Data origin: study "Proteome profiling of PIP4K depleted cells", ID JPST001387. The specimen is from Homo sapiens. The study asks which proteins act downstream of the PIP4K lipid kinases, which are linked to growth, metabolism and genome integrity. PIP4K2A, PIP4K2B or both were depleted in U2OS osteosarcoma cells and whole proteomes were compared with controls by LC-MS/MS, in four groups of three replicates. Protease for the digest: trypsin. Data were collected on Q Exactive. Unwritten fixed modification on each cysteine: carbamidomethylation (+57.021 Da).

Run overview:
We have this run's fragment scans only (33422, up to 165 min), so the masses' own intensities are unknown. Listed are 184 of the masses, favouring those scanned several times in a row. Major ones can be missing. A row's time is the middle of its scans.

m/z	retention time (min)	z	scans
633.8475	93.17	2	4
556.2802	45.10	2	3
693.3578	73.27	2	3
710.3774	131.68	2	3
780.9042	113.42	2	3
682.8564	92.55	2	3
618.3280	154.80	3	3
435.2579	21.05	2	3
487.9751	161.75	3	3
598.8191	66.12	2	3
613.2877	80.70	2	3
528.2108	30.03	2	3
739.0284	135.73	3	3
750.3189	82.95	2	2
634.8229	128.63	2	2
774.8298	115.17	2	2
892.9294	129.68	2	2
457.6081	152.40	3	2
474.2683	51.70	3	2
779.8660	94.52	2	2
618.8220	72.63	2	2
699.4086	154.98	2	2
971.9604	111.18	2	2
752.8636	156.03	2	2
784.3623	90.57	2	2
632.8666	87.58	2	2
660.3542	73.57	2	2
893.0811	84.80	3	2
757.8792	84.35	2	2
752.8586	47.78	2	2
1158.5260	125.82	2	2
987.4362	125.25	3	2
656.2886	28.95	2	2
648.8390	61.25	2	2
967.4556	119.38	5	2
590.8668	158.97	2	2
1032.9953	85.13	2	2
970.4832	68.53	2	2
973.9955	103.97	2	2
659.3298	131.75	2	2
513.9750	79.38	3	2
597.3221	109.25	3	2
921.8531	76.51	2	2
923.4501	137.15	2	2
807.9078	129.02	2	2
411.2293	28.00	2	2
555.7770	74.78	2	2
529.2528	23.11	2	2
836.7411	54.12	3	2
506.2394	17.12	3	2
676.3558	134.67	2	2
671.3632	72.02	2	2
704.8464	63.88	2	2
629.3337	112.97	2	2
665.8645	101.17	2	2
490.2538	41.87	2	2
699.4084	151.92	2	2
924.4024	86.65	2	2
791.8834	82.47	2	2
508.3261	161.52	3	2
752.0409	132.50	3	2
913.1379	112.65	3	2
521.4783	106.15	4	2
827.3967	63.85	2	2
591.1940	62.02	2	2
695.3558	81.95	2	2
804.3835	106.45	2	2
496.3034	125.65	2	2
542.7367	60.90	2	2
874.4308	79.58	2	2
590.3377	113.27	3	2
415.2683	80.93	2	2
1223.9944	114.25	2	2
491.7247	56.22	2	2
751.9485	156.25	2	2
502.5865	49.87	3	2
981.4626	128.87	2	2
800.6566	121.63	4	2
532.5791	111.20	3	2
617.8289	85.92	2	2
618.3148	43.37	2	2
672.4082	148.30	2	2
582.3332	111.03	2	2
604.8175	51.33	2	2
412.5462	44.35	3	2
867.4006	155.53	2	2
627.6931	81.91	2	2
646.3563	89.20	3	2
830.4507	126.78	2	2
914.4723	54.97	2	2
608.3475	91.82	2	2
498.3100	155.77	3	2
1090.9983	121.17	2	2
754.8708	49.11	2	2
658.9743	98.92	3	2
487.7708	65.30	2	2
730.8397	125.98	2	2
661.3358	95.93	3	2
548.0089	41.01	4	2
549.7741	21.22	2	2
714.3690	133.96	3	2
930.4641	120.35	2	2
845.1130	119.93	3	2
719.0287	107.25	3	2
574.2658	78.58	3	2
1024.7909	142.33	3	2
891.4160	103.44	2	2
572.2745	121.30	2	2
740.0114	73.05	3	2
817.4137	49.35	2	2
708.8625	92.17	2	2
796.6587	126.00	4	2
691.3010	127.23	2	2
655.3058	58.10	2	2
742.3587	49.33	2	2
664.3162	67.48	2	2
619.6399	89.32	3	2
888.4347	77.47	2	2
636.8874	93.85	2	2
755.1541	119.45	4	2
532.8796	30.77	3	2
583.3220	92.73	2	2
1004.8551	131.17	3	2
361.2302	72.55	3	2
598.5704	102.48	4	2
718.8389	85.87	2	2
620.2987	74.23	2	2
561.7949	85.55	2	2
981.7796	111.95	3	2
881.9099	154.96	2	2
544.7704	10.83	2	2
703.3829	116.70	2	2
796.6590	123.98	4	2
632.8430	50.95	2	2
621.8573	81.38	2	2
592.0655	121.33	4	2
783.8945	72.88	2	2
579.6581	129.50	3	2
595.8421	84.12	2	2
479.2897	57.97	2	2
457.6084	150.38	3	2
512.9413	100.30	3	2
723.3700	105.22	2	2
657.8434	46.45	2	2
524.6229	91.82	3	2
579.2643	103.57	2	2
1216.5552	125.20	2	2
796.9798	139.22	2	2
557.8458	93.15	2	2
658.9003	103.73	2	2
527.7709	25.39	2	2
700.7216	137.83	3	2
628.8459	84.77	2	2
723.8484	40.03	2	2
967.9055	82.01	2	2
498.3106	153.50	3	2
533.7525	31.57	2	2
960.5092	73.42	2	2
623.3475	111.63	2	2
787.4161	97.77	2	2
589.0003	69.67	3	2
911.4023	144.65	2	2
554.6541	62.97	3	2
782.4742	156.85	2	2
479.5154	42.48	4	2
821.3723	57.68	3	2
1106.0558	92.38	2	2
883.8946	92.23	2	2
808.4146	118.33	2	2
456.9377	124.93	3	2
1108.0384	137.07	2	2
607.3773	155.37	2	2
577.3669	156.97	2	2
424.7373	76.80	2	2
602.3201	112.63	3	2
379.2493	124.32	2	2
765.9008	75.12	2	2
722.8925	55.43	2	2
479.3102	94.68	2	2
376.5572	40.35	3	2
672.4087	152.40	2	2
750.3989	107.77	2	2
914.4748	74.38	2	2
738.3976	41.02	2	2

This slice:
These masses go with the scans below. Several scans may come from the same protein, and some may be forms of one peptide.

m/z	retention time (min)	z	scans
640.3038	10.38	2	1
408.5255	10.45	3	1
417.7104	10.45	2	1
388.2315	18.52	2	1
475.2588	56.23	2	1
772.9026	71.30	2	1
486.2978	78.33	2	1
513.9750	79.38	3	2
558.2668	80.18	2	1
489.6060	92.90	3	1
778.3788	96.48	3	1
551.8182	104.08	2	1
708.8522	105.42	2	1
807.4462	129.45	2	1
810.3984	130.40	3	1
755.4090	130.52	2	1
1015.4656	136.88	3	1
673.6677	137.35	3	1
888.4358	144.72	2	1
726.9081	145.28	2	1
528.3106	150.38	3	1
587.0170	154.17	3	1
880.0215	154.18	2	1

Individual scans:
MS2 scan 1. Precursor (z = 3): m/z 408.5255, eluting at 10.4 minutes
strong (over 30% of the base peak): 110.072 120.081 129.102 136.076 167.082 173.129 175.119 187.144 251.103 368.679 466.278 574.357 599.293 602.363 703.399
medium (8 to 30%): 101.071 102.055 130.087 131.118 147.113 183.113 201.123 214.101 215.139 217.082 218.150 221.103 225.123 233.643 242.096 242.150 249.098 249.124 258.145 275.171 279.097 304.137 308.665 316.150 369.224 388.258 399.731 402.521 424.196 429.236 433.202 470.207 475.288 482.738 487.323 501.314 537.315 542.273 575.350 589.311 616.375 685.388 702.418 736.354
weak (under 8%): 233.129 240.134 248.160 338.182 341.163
Fragment matches:
175.119  y1 +R
338.182  y2 +Y
542.273  y4 +GF
599.293  y5 +G
736.354  y6 +H
368.679  y6++
433.202  y7++ +E
482.738  y8++ +V
424.196  y7-H2O++
242.096  b2-H2O
341.163  b3-H2O
470.207  b4-H2O
304.137  b5-H2O++
101.071  a1
402.521  prec-H2O+++
102.055  immonium E
110.072  immonium H
120.081  immonium F
136.076  immonium Y
Best match: QMVEHGGFYR, 0.99
From: Cytoplasmic dynein 1 heavy chain 1 (DYNC1H1, Q14204)

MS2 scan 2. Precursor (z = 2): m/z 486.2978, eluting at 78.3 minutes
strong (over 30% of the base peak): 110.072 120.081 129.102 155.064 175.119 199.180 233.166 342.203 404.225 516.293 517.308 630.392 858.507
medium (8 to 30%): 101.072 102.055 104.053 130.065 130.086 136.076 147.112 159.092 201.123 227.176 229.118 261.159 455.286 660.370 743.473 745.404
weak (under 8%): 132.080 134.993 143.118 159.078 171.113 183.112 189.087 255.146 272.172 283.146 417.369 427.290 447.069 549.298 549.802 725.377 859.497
Fragment matches:
175.119  y1 +R
404.225  y4 +GTA
517.308  y5 +L
630.392  y6 +L
743.473  y7 +I
858.507  y8 +D
229.118  b2 +LD
342.203  b3 +I
455.286  b4 +L
201.123  a2
427.290  a4
143.118  int(LG-CO)
159.078  int(GT)
171.113  int(LG)
199.180  int(IL-CO)
227.176  int(IL)
Best match: LDILLGTAR, 0.99
From: Interleukin-1 receptor-associated kinase 1 (IRAK1, P51617)

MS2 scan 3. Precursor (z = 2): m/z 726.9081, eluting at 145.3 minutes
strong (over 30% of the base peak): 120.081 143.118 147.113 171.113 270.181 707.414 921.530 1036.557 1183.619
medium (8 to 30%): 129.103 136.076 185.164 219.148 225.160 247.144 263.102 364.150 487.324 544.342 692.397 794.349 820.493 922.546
Fragment matches:
147.113  y1 +K
487.324  y4 +NLL
544.342  y5 +G
707.414  y6 +Y
820.493  y7 +L
921.530  y8 +T
1036.557  y9 +D
1183.619  y10 +F
171.113  b2 +GL
270.181  b3 +V
129.103  y1-H2O
143.118  a2
219.148  int(VF-CO)
247.144  int(VF)
263.102  int(FD)
364.150  int(FDT)
120.081  immonium F
136.076  immonium Y
Best match: GLVFDTLYGNLLK, 0.99
From: Cytosolic purine 5'-nucleotidase (NT5C2, P49902)

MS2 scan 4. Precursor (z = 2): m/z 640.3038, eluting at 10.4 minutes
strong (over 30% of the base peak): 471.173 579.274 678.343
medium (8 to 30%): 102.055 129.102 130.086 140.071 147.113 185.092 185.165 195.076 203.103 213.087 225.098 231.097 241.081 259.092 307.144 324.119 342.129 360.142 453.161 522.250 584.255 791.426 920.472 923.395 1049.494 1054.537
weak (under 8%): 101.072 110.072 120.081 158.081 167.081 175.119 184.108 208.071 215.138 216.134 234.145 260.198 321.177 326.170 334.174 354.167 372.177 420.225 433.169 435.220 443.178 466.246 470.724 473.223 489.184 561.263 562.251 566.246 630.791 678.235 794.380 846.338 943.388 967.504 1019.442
Fragment matches:
147.113  y1 +K
234.145  y2 +S
321.177  y3 +S
435.220  y4 +N
522.250  y5 +S
579.274  y6 +G
678.343  y7 +V
791.426  y8 +L
920.472  y9 +E
231.097  b2 +ET
360.142  b3 +E
489.184  b4 +E
129.102  y1-H2O
130.086  y1-NH3
216.134  y2-H2O
561.263  y6-H2O
562.251  y6-NH3
213.087  b2-H2O
342.129  b3-H2O
471.173  b4-H2O
584.255  b5-H2O
102.055  a1
203.103  a2
241.081  int(EE-H2O)
259.092  int(EE)
354.167  int(EEL-H2O)
372.177  int(EEL)
473.223  int(TEEL)
Best match: ETEELVGSNSSK, 0.99
From: Serine/threonine-protein phosphatase 4 regulatory subunit 2 (PPP4R2, Q9NY27)

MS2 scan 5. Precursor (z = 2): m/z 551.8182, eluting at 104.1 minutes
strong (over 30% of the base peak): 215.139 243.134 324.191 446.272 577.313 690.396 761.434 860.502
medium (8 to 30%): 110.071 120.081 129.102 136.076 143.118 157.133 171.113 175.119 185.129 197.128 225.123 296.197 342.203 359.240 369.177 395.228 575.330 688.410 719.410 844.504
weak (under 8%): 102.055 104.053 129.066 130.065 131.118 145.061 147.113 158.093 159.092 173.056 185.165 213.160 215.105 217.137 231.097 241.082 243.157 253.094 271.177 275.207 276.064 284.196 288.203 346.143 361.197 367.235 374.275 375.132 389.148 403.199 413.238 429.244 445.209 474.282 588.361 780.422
Fragment matches:
175.119  y1 +R
288.203  y2 +I
359.240  y3 +A
446.272  y4 +S
577.313  y5 +M
690.396  y6 +L
761.434  y7 +A
860.502  y8 +V
243.134  b2 +EL
342.203  b3 +V
413.238  b4 +A
158.093  y1-NH3
271.177  y2-NH3
429.244  y4-NH3
225.123  b2-H2O
324.191  b3-H2O
395.228  b4-H2O
102.055  a1
215.139  a2
143.118  int(VA-CO)
157.133  int(AL-CO)
171.113  int(VA)
185.129  int(AL)
185.165  int(LV-CO)
213.160  int(LV)
284.196  int(LVA)
403.199  int(ALMS)
104.053  immonium M
Best match: ELVALMSAIR, 0.99
From: Leukotriene A-4 hydrolase (LTA4H, P09960)

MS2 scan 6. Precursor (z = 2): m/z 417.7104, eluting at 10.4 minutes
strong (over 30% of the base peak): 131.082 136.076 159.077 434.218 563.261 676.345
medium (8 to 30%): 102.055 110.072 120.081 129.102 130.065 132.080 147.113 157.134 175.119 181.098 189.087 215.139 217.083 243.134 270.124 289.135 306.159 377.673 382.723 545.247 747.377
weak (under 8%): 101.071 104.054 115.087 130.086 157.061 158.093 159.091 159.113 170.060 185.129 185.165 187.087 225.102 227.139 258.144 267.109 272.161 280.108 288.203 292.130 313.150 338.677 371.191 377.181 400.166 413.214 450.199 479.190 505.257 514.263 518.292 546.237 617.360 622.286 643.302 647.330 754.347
Fragment matches:
175.119  y1 +R
306.159  y2 +M
434.218  y3 +Q
563.261  y4 +E
676.345  y5 +L
338.677  y5++
747.377  y6 +A
159.077  b2 +SA
272.161  b3 +L
158.093  y1-NH3
289.135  y2-NH3
545.247  y4-H2O
546.237  y4-NH3
131.082  a2
157.134  int(AL-CO)
185.129  int(AL)
215.139  int(LE-CO)
243.134  int(LE)
371.191  int(LEQ)
101.071  immonium Q
102.055  immonium E
104.054  immonium M
Best match: SALEQMR, 0.99
From: Cytoplasmic dynein 1 heavy chain 1 (DYNC1H1, Q14204)

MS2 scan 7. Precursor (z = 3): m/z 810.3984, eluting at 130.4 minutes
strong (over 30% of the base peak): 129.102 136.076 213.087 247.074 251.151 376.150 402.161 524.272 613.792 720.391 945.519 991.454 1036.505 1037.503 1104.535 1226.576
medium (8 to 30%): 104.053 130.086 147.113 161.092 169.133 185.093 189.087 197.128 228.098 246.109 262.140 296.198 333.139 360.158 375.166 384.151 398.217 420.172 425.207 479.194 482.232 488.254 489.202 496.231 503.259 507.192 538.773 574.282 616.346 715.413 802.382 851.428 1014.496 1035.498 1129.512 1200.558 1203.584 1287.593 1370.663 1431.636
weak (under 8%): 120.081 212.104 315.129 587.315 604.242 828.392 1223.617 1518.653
Fragment matches:
147.113  y1 +K
262.140  y2 +D
425.207  y3 +Y
524.272  y4 +V
720.391  y6 +PV
851.428  y7 +M
1014.496  y8 +Y
1129.512  y9 +D
1226.576  y10 +P
613.792  y10++
247.074  b2 +MD
360.158  b3 +L
489.202  b4 +E
828.392  b7 +KPN
991.454  b8 +Y
496.231  b8++
1104.535  b9 +I
129.102  y1-H2O
130.086  y1-NH3
169.133  int(VP-CO)
185.093  int(PD-CO)
197.128  int(VP)
212.104  int(PN)
213.087  int(PD)
296.198  int(PVV)
375.166  int(PNY)
376.150  int(PDY)
503.259  int(KPNY)
507.192  int(PDYM)
587.315  int(PNYIV)
604.242  int(PDYMP)
104.053  immonium M
136.076  immonium Y
Best match: MDLEKPNYIVPDYMPVVYDK, 0.99
From: Cytoplasmic dynein 1 heavy chain 1 (DYNC1H1, Q14204)

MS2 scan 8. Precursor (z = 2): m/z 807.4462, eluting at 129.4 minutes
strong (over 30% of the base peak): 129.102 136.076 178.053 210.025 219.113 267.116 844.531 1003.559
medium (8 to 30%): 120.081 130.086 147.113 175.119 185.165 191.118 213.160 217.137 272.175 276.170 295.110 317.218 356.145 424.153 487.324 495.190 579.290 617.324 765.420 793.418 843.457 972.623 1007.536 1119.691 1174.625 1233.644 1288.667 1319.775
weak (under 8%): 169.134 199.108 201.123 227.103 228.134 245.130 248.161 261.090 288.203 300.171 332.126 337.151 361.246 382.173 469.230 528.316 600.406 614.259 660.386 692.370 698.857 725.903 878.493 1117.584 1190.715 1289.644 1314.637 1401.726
Fragment matches:
147.113  y1 +K
317.218  y3 +GL
487.324  y5 +GI
600.406  y6 +L
844.531  y8 +PF
972.623  y9 +K
1119.691  y10 +F
1319.775  y12 +EA
660.386  y12++
725.903  y13++ +M
295.110  b2 +YM
424.153  b3 +E
495.190  b4 +A
129.102  y1-H2O
130.086  y1-NH3
267.116  a2
228.134  int(GIG)
332.126  int(MEA)
528.316  int(PFLGI)
120.081  immonium F
136.076  immonium Y
Best match: YMEAFKPFLGIGLK, 0.90
From: Importin subunit beta-1 (KPNB1, Q14974)
Likely interfering peptide: AFYPEEISSMVLTK, charge 2, m/z 807.91; its peaks: b2 219.113, y2 248.161, y3 361.246, b3 382.173, y7 765.420, y9 1007.536, y11 1233.644

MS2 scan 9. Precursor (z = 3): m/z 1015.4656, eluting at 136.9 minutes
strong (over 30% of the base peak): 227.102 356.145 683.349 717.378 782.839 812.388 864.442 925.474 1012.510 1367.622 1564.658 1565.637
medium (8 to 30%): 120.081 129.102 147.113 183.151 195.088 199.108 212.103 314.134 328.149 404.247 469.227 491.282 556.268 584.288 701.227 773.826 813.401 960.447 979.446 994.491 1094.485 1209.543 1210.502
Fragment matches:
147.113  y1 +K
404.247  y4 +TGV
491.282  y5 +S
717.378  y7 +PE
864.442  y8 +F
1094.485  y10 +DD
1209.543  y11 +D
1564.658  y14 +PEE
782.839  y14++
195.088  b2 +HG
584.288  b5 +FEL
683.349  b6 +V
812.388  b7 +E
925.474  b8 +L
1012.510  b9 +S
1367.622  b12 +PEE
129.102  y1-H2O
773.826  y14-H2O++
994.491  b9-H2O
199.108  int(PE-CO)
227.102  int(PE)
314.134  int(SPE)
356.145  int(PEE)
469.227  int(PEEL)
701.227  int(PEEDDD)
120.081  immonium F
Best match: HGFELVELSPEELPEEDDDFPESTGVK, 0.99
From: Alpha- and gamma-adaptin-binding protein p34 (AAGAB, Q6PD74)

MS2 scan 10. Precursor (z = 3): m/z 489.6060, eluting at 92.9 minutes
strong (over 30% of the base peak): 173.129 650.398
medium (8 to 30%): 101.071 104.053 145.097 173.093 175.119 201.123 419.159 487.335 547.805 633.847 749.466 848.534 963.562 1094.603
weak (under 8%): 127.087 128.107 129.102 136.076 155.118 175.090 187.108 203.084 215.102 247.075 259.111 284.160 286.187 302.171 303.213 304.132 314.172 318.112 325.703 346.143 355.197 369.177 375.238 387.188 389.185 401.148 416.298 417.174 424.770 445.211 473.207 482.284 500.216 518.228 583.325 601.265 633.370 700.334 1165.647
Fragment matches:
175.119  y1 +R
303.213  y2 +K
416.298  y3 +L
487.335  y4 +A
650.398  y5 +Y
325.703  y5++
749.466  y6 +V
375.238  y6++
848.534  y7 +V
424.770  y7++
963.562  y8 +D
482.284  y8++
1094.603  y9 +M
547.805  y9++
1165.647  y10 +A
583.325  y10++
633.847  y11++ +T
201.123  b2 +TV
302.171  b3 +T
286.187  y2-NH3
633.370  y5-NH3
284.160  b3-H2O
355.197  b4-H2O
601.265  b6-H2O
700.334  b7-H2O
173.129  a2
145.097  int(TA-CO)
173.093  int(TA)
175.090  int(AM-CO)
187.108  int(DV-CO)
203.084  int(AM)
215.102  int(DV)
247.075  int(MD)
304.132  int(TAM)
314.172  int(DVV)
318.112  int(AMD)
346.143  int(MDV)
419.159  int(TAMD)
445.211  int(MDVV)
104.053  immonium M
136.076  immonium Y
Best match: TVTAMDVVYALKR, 0.99
From: Histone H4 (H4C1, P62805)

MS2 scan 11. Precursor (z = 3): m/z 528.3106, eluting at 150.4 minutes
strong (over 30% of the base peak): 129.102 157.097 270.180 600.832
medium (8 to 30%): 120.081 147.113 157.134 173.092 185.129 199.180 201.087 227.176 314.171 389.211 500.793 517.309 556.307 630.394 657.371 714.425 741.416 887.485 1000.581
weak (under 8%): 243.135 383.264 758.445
Fragment matches:
147.113  y1 +K
389.211  y4 +GQG
517.309  y5 +K
630.394  y6 +L
758.445  y7 +Q
887.485  y8 +E
1000.581  y9 +L
500.793  y9++
600.832  y11++ +AE
657.371  y12++ +L
157.097  b1 +[Carbamyl]-I
270.180  b2 +L
383.264  b3 +L
741.416  y7-NH3
556.307  y10-H2O++
129.102  a1
157.134  int(LA-CO)
173.092  int(AE-CO)
185.129  int(LA)
199.180  int(LL-CO)
201.087  int(AE)
227.176  int(LL)
243.135  int(EL)
314.171  int(LAE)
Best match: [Carbamyl]-ILLAELEQLKGQGK, 0.85
From: Vimentin (VIM, P08670)

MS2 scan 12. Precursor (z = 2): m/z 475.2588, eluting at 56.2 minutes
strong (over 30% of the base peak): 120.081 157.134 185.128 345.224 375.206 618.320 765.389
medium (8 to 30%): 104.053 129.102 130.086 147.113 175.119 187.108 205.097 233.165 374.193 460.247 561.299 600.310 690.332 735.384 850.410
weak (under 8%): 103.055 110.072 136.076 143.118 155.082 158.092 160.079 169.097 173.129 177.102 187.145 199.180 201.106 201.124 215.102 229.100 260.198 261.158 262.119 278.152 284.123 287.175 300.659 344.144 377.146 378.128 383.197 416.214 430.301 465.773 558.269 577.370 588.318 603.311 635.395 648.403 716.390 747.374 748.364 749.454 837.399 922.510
Fragment matches:
175.119  y1 +R
345.224  y3 +GI
460.247  y4 +D
561.299  y5 +T
618.320  y6 +G
765.389  y7 +F
383.197  y7++
185.128  b2 +AL
158.092  y1-NH3
600.310  y6-H2O
300.659  y6-H2O++
747.374  y7-H2O
748.364  y7-NH3
374.193  y7-H2O++
157.134  a2
177.102  int(FG-CO)
205.097  int(FG)
233.165  int(LF-CO)
261.158  int(LF)
120.081  immonium F
Best match: ALFGTDGIR, 0.99
From: Nucleoside diphosphate kinase homolog 7 (NME7, Q9Y5B8)

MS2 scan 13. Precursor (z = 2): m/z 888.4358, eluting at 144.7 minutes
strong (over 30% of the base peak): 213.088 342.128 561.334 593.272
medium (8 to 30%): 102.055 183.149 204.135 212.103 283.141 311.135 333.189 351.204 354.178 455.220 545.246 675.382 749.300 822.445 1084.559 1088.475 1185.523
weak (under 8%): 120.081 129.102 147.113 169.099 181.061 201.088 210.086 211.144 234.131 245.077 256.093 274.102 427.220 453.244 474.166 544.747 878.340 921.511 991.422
Fragment matches:
147.113  y1 +K
204.135  y2 +G
351.204  y3 +F
561.334  y5 +PI
675.382  y6 +N
822.445  y7 +F
921.511  y8 +V
274.102  b3 +ESG
129.102  y1-H2O
333.189  y3-H2O
256.093  b3-H2O
474.166  b5-H2O
102.055  a1
120.081  immonium F
Best match: ESGMSSLYVFNPIFGK, 0.99
From: ER membrane protein complex subunit 1 (EMC1, Q8N766)

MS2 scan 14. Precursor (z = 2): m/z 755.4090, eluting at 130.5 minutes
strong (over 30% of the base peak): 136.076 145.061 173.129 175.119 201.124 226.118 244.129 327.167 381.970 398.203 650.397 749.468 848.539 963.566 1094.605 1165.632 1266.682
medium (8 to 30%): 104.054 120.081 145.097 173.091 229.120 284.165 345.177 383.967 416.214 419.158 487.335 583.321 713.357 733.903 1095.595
Against scan 10, the neutral mass is about 43.01 Da heavier. Recurring here: scan 10's y4, y5, y6, y7, y8, y9, y10 and y10++. Shifted by that mass: scan 10's b2 to 244.129, b3 to 345.177.
Fragment matches:
175.119  y1 +R
487.335  y4 +ALK
650.397  y5 +Y
749.468  y6 +V
848.539  y7 +V
963.566  y8 +D
1094.605  y9 +M
1165.632  y10 +A
583.321  y10++
1266.682  y11 +T
145.061  b1 +[Carbamyl]-T
244.129  b2 +V
345.177  b3 +T
416.214  b4 +A
226.118  b2-H2O
327.167  b3-H2O
398.203  b4-H2O
145.097  int(TA-CO)
173.091  int(TA)
173.129  int(VT-CO)
201.124  int(VT)
419.158  int(TAMD)
104.054  immonium M
136.076  immonium Y
Best match: [Carbamyl]-TVTAMDVVYALKR, 0.90
From: Histone H4 (H4C1, P62805)

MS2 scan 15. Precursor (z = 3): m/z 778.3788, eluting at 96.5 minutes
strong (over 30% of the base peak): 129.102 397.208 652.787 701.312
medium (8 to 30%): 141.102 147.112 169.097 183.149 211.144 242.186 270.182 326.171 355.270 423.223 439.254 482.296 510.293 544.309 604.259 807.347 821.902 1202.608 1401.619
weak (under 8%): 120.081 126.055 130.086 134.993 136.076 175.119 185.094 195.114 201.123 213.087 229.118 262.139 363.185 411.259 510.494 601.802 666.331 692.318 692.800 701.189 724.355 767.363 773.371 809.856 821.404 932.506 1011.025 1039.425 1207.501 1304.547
Fragment matches:
147.112  y1 +K
262.139  y2 +D
363.185  y3 +T
1207.501  y10
604.259  y10++
1304.547  y11 +P
652.787  y11++
1401.619  y12 +P
701.312  y12++
807.347  y14++ +PD
169.097  b2 +AP
397.208  b4 +LD
510.293  b5 +I
932.506  b9
129.102  y1-H2O
130.086  y1-NH3
692.800  y12-NH3++
141.102  a2
482.296  a5
183.149  int(PL-CO)
185.094  int(PD-CO)
195.114  int(PP)
201.123  int(LD-CO)
211.144  int(PL)
213.087  int(PD)
229.118  int(LD)
326.171  int(PLD)
423.223  int(PIPD)
439.254  int(PLDI)
Best match: APLDIPIPDPPPKDDEMETDK, 0.99
From: Proteasome activator complex subunit 2 (PSME2, Q9UL46)

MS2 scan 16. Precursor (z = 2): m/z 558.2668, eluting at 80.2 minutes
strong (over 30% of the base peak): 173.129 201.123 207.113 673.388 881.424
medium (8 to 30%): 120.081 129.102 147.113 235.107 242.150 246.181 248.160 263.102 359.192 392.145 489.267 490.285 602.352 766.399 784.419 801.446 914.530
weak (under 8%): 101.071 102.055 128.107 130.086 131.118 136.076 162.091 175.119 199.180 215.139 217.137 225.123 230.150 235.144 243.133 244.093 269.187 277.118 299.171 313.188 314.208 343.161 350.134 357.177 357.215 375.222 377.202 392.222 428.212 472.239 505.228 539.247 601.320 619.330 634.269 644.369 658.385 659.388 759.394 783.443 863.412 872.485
Fragment matches:
147.113  y1 +K
248.160  y2 +T
377.202  y3 +E
490.285  y4 +I
619.330  y5 +E
766.399  y6 +F
881.424  y7 +D
235.107  b2 +SF
350.134  b3 +D
129.102  y1-H2O
130.086  y1-NH3
230.150  y2-H2O
359.192  y3-H2O
601.320  y5-H2O
863.412  y7-H2O
207.113  a2
392.145  int(DFE)
505.228  int(DFEI)
102.055  immonium E
120.081  immonium F
Best match: SFDFEIETK, 0.99
From: FACT complex subunit SSRP1 (SSRP1, Q08945)

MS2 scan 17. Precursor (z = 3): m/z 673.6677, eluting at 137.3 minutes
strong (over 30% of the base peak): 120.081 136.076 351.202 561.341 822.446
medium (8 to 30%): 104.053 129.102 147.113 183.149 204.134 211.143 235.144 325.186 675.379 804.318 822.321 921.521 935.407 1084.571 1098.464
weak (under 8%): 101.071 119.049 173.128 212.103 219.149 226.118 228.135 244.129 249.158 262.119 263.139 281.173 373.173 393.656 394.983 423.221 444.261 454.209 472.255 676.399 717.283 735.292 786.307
Relative to scan 13, this peptide measures about 243.12 Da heavier. Shared peaks include that scan's y1, y2, y3, y5, y6, y7 and y8.
Fragment matches:
147.113  y1 +K
204.134  y2 +G
351.202  y3 +F
561.341  y5 +PI
281.173  y5++
675.379  y6 +N
822.446  y7 +F
921.521  y8 +V
1084.571  y9 +Y
244.129  b2 +DK
373.173  b3 +E
735.292  b7
822.321  b8 +S
935.407  b9 +L
1098.464  b10 +Y
129.102  y1-H2O
226.118  b2-H2O
717.283  b7-H2O
804.318  b8-H2O
183.149  int(PI-CO)
211.143  int(PI)
212.103  int(NP)
235.144  int(YV-CO)
262.119  int(FN)
263.139  int(YV)
325.186  int(NPI)
472.255  int(FNPI)
104.053  immonium M
120.081  immonium F
136.076  immonium Y
Best match: DKESGMSSLYVFNPIFGK, 0.99
From: ER membrane protein complex subunit 1 (EMC1, Q8N766)

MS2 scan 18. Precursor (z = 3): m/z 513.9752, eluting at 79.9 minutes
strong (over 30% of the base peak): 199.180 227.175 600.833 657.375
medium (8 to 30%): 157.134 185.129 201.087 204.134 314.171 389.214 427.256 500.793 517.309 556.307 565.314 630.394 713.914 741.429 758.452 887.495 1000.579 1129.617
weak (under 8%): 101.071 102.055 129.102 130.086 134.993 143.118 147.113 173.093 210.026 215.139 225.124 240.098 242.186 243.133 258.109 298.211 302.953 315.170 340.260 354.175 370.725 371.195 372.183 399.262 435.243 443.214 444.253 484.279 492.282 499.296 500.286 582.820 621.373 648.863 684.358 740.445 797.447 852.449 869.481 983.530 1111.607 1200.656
Compared with scan 11, the neutral mass is about 43.01 Da lighter. The peaks in common include scan 11's y5, y6, y7, y8, y9, y9++, y11++ and y12++. Moved by the same mass: that scan's b2 to 227.175, b3 to 340.260.
Fragment matches:
147.113  y1 +K
204.134  y2 +G
389.214  y4 +GQ
517.309  y5 +K
630.394  y6 +L
758.452  y7 +Q
887.495  y8 +E
444.253  y8++
1000.579  y9 +L
500.793  y9++
1129.617  y10 +E
565.314  y10++
1200.656  y11 +A
600.833  y11++
657.375  y12++ +L
713.914  y13++ +L
227.175  b2 +IL
340.260  b3 +L
129.102  y1-H2O
130.086  y1-NH3
315.170  y3-NH3
500.286  y5-NH3
741.429  y7-NH3
869.481  y8-H2O
435.243  y8-H2O++
492.282  y9-NH3++
1111.607  y10-H2O
556.307  y10-H2O++
648.863  y12-NH3++
199.180  a2
157.134  int(LA-CO)
173.093  int(AE-CO)
185.129  int(LA)
201.087  int(AE)
215.139  int(EL-CO)
225.124  int(EL-H2O)
240.098  int(EQ-H2O)
242.186  int(LK)
243.133  int(EL)
258.109  int(EQ)
298.211  int(LLA)
314.171  int(LAE)
371.195  int(LEQ)
427.256  int(LLAE)
443.214  int(AELE)
484.279  int(LEQL)
101.071  immonium Q
102.055  immonium E
Best match: ILLAELEQLKGQGK, 0.99
From: Vimentin (VIM, P08670)

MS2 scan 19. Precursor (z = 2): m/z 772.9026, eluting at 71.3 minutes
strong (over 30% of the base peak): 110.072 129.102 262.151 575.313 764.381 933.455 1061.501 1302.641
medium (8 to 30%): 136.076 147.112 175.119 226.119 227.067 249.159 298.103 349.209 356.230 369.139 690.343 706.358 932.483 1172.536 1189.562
Fragment matches:
175.119  y1 +R
262.151  y2 +S
575.313  y5 +ALE
690.343  y6 +D
932.483  y8 +EI
1061.501  y9 +E
1189.562  y10 +Q
1302.641  y11 +L
356.230  b3 +KNL
1172.536  y10-NH3
226.119  b2-NH3
764.381  prec-NH3++
Best match: KNLQEEIDALESR, 0.99
From: Prefoldin subunit 4 (PFDN4, Q9NQP4)

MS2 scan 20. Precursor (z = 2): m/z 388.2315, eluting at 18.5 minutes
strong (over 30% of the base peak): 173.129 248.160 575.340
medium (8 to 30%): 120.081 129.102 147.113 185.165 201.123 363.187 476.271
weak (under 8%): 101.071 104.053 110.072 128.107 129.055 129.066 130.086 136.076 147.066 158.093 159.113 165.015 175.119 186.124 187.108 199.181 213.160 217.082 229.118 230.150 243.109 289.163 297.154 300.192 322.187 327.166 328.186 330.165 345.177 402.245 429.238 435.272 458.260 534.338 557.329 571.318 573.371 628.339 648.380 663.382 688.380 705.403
Fragment matches:
147.113  y1 +K
248.160  y2 +T
363.187  y3 +D
476.271  y4 +L
575.340  y5 +V
201.123  b2 +SL
300.192  b3 +V
129.102  y1-H2O
130.086  y1-NH3
230.150  y2-H2O
345.177  y3-H2O
458.260  y4-H2O
557.329  y5-H2O
173.129  a2
185.165  int(LV-CO)
213.160  int(LV)
217.082  int(DT)
229.118  int(LD)
328.186  int(VLD)
330.165  int(LDT)
429.238  int(VLDT)
Best match: SLVLDTK, 0.99
From: Leukotriene A-4 hydrolase (LTA4H, P09960)

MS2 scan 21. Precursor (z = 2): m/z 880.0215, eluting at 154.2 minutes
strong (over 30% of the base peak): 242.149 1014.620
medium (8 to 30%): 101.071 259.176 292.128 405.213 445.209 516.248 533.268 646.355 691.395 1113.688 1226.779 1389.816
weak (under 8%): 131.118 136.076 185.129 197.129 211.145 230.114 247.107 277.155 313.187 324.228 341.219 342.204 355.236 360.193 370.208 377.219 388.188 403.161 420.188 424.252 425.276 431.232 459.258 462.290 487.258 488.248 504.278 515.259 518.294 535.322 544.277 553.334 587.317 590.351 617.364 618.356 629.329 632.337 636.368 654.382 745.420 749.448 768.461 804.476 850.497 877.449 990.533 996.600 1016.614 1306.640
Fragment matches:
462.290  y4
590.351  y5 +Q
691.395  y6 +T
804.476  y7 +L
1014.620  y9 +PI
1113.688  y10 +V
1226.779  y11 +L
1389.816  y12 +Y
242.149  b3 +GAL
370.208  b4 +Q
533.268  b5 +Y
646.355  b6 +L
745.420  b7 +V
996.600  y9-H2O
515.259  b5-H2O
516.248  b5-NH3
629.329  b6-NH3
101.071  a2
618.356  a6
185.129  int(AL)
197.129  int(VP)
211.145  int(PI)
230.114  int(TQ)
277.155  int(YL)
292.128  int(QY)
313.187  int(ALQ)
324.228  int(PIL)
405.213  int(LQY)
425.276  int(PILT)
504.278  int(QYLV)
518.294  int(LQYL)
553.334  int(PILTQ)
654.382  int(PILTQT)
136.076  immonium Y
Best match: GALQYLVPILTQTLTK, 0.99
From: Importin subunit beta-1 (KPNB1, Q14974)

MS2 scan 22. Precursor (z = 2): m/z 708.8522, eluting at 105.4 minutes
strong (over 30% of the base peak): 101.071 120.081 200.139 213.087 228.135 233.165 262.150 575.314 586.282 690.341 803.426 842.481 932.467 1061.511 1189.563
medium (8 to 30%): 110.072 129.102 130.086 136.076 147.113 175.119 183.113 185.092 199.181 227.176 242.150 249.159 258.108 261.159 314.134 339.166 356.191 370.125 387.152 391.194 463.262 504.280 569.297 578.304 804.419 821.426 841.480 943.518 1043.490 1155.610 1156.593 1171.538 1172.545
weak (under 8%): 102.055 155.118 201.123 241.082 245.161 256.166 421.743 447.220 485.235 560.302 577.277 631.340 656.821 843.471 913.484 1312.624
Compared with scan 19, the neutral mass is about 128.10 Da lighter. Shared peaks include that scan's y1, y2, y5, y6, y8, y9 and y10. Moved by the same mass: that scan's b3 to 228.135 (b2 here).
Fragment matches:
175.119  y1 +R
262.150  y2 +S
391.194  y3 +E
504.280  y4 +L
575.314  y5 +A
690.341  y6 +D
803.426  y7 +I
932.467  y8 +E
1061.511  y9 +E
1189.563  y10 +Q
228.135  b2 +NL
356.191  b3 +Q
485.235  b4 +E
1043.490  y9-H2O
1172.545  y10-NH3
586.282  y10-H2O++
339.166  b3-NH3
200.139  a2
242.150  int(LQ)
258.108  int(QE)
387.152  int(QEE)
101.071  immonium Q
102.055  immonium E
Best match: NLQEEIDALESR, 0.99
From: Prefoldin subunit 4 (PFDN4, Q9NQP4)
Likely interfering peptide: LFPDTPLALDANK, charge 2, m/z 707.88; its peaks: y1 147.113, b2 261.159, y4 447.220, y5 560.302, y6 631.340, y8 841.480

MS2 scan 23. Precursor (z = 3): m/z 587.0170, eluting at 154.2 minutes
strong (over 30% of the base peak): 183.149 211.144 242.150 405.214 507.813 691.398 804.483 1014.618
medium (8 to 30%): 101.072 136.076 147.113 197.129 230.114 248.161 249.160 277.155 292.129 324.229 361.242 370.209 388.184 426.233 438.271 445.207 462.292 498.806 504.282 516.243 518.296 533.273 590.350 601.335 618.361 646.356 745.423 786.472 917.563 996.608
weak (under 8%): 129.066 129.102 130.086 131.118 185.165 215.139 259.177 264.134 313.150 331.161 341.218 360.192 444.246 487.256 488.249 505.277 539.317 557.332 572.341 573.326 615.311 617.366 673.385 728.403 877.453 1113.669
Same neutral mass as scan 21, in a different charge state and at about the same time. Recurring here: that scan's b5, b6, b7, y4, y5, y6, y7 and y9.
Fragment matches:
147.113  y1 +K
248.161  y2 +T
361.242  y3 +L
462.292  y4 +T
590.350  y5 +Q
691.398  y6 +T
804.483  y7 +L
917.563  y8 +I
1014.618  y9 +P
507.813  y9++
129.066  b2 +GA
242.150  b3 +L
370.209  b4 +Q
533.273  b5 +Y
646.356  b6 +L
745.423  b7 +V
129.102  y1-H2O
130.086  y1-NH3
572.341  y5-H2O
573.326  y5-NH3
673.385  y6-H2O
786.472  y7-H2O
996.608  y9-H2O
498.806  y9-H2O++
516.243  b5-NH3
728.403  b7-NH3
101.072  a2
505.277  a5
618.361  a6
183.149  int(PI-CO)
197.129  int(VP)
211.144  int(PI)
215.139  int(LT)
230.114  int(TQ)
249.160  int(YL-CO)
264.134  int(QY-CO)
277.155  int(YL)
292.129  int(QY)
313.150  int(TQT-H2O)
324.229  int(PIL)
331.161  int(TQT)
405.214  int(LQY)
444.246  int(LTQT)
504.282  int(QYLV)
518.296  int(LQYL)
136.076  immonium Y
Best match: GALQYLVPILTQTLTK, 0.99
From: Importin subunit beta-1 (KPNB1, Q14974)

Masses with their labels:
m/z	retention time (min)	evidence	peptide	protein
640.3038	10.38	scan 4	ETEELVGSNSSK	PPP4R2
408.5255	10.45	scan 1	QMVEHGGFYR	DYNC1H1
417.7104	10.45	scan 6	SALEQMR	DYNC1H1
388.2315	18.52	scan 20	SLVLDTK	LTA4H
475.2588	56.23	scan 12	ALFGTDGIR	NME7
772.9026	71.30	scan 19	KNLQEEIDALESR	PFDN4
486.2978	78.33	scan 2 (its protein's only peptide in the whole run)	LDILLGTAR	IRAK1 (rests on one peptide)
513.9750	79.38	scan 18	ILLAELEQLKGQGK	VIM
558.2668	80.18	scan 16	SFDFEIETK	SSRP1
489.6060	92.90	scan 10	TVTAMDVVYALKR	H4C1
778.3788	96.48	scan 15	APLDIPIPDPPPKDDEMETDK	PSME2
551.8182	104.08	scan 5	ELVALMSAIR	LTA4H
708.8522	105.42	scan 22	NLQEEIDALESR	PFDN4
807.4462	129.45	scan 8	YMEAFKPFLGIGLK	KPNB1
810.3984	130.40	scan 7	MDLEKPNYIVPDYMPVVYDK	DYNC1H1
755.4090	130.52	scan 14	[Carbamyl]-TVTAMDVVYALKR	H4C1
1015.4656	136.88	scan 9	HGFELVELSPEELPEEDDDFPESTGVK	AAGAB
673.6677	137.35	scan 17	DKESGMSSLYVFNPIFGK	EMC1
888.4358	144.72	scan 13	ESGMSSLYVFNPIFGK	EMC1
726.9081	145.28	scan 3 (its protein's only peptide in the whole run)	GLVFDTLYGNLLK	NT5C2 (rests on one peptide)
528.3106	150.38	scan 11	[Carbamyl]-ILLAELEQLKGQGK	VIM
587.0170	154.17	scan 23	GALQYLVPILTQTLTK	KPNB1
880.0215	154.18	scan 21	GALQYLVPILTQTLTK	KPNB1

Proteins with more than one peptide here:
- Scans 1, 6 and 7: 3 peptides of Cytoplasmic dynein 1 heavy chain 1 (DYNC1H1, Q14204). These scans cover residues 60-66, 2685-2694 and 3113-3132 of its 4646 residues.
- Scans 5 and 20: 2 peptides of Leukotriene A-4 hydrolase (LTA4H, P09960). These scans cover residues 52-58 and 166-175 of its 611 residues.
- Scans 8, 21 and 23: 2 peptides of Importin subunit beta-1 (KPNB1, Q14974). These scans cover residues 317-332 and 646-659 of its 876 residues.
- Scans 13 and 17: 2 peptides of ER membrane protein complex subunit 1 (EMC1, Q8N766). These scans cover residues 593-610 of its 993 residues.
- Scans 19 and 22: 2 peptides of Prefoldin subunit 4 (PFDN4, Q9NQP4). These scans cover residues 92-104 of its 134 residues.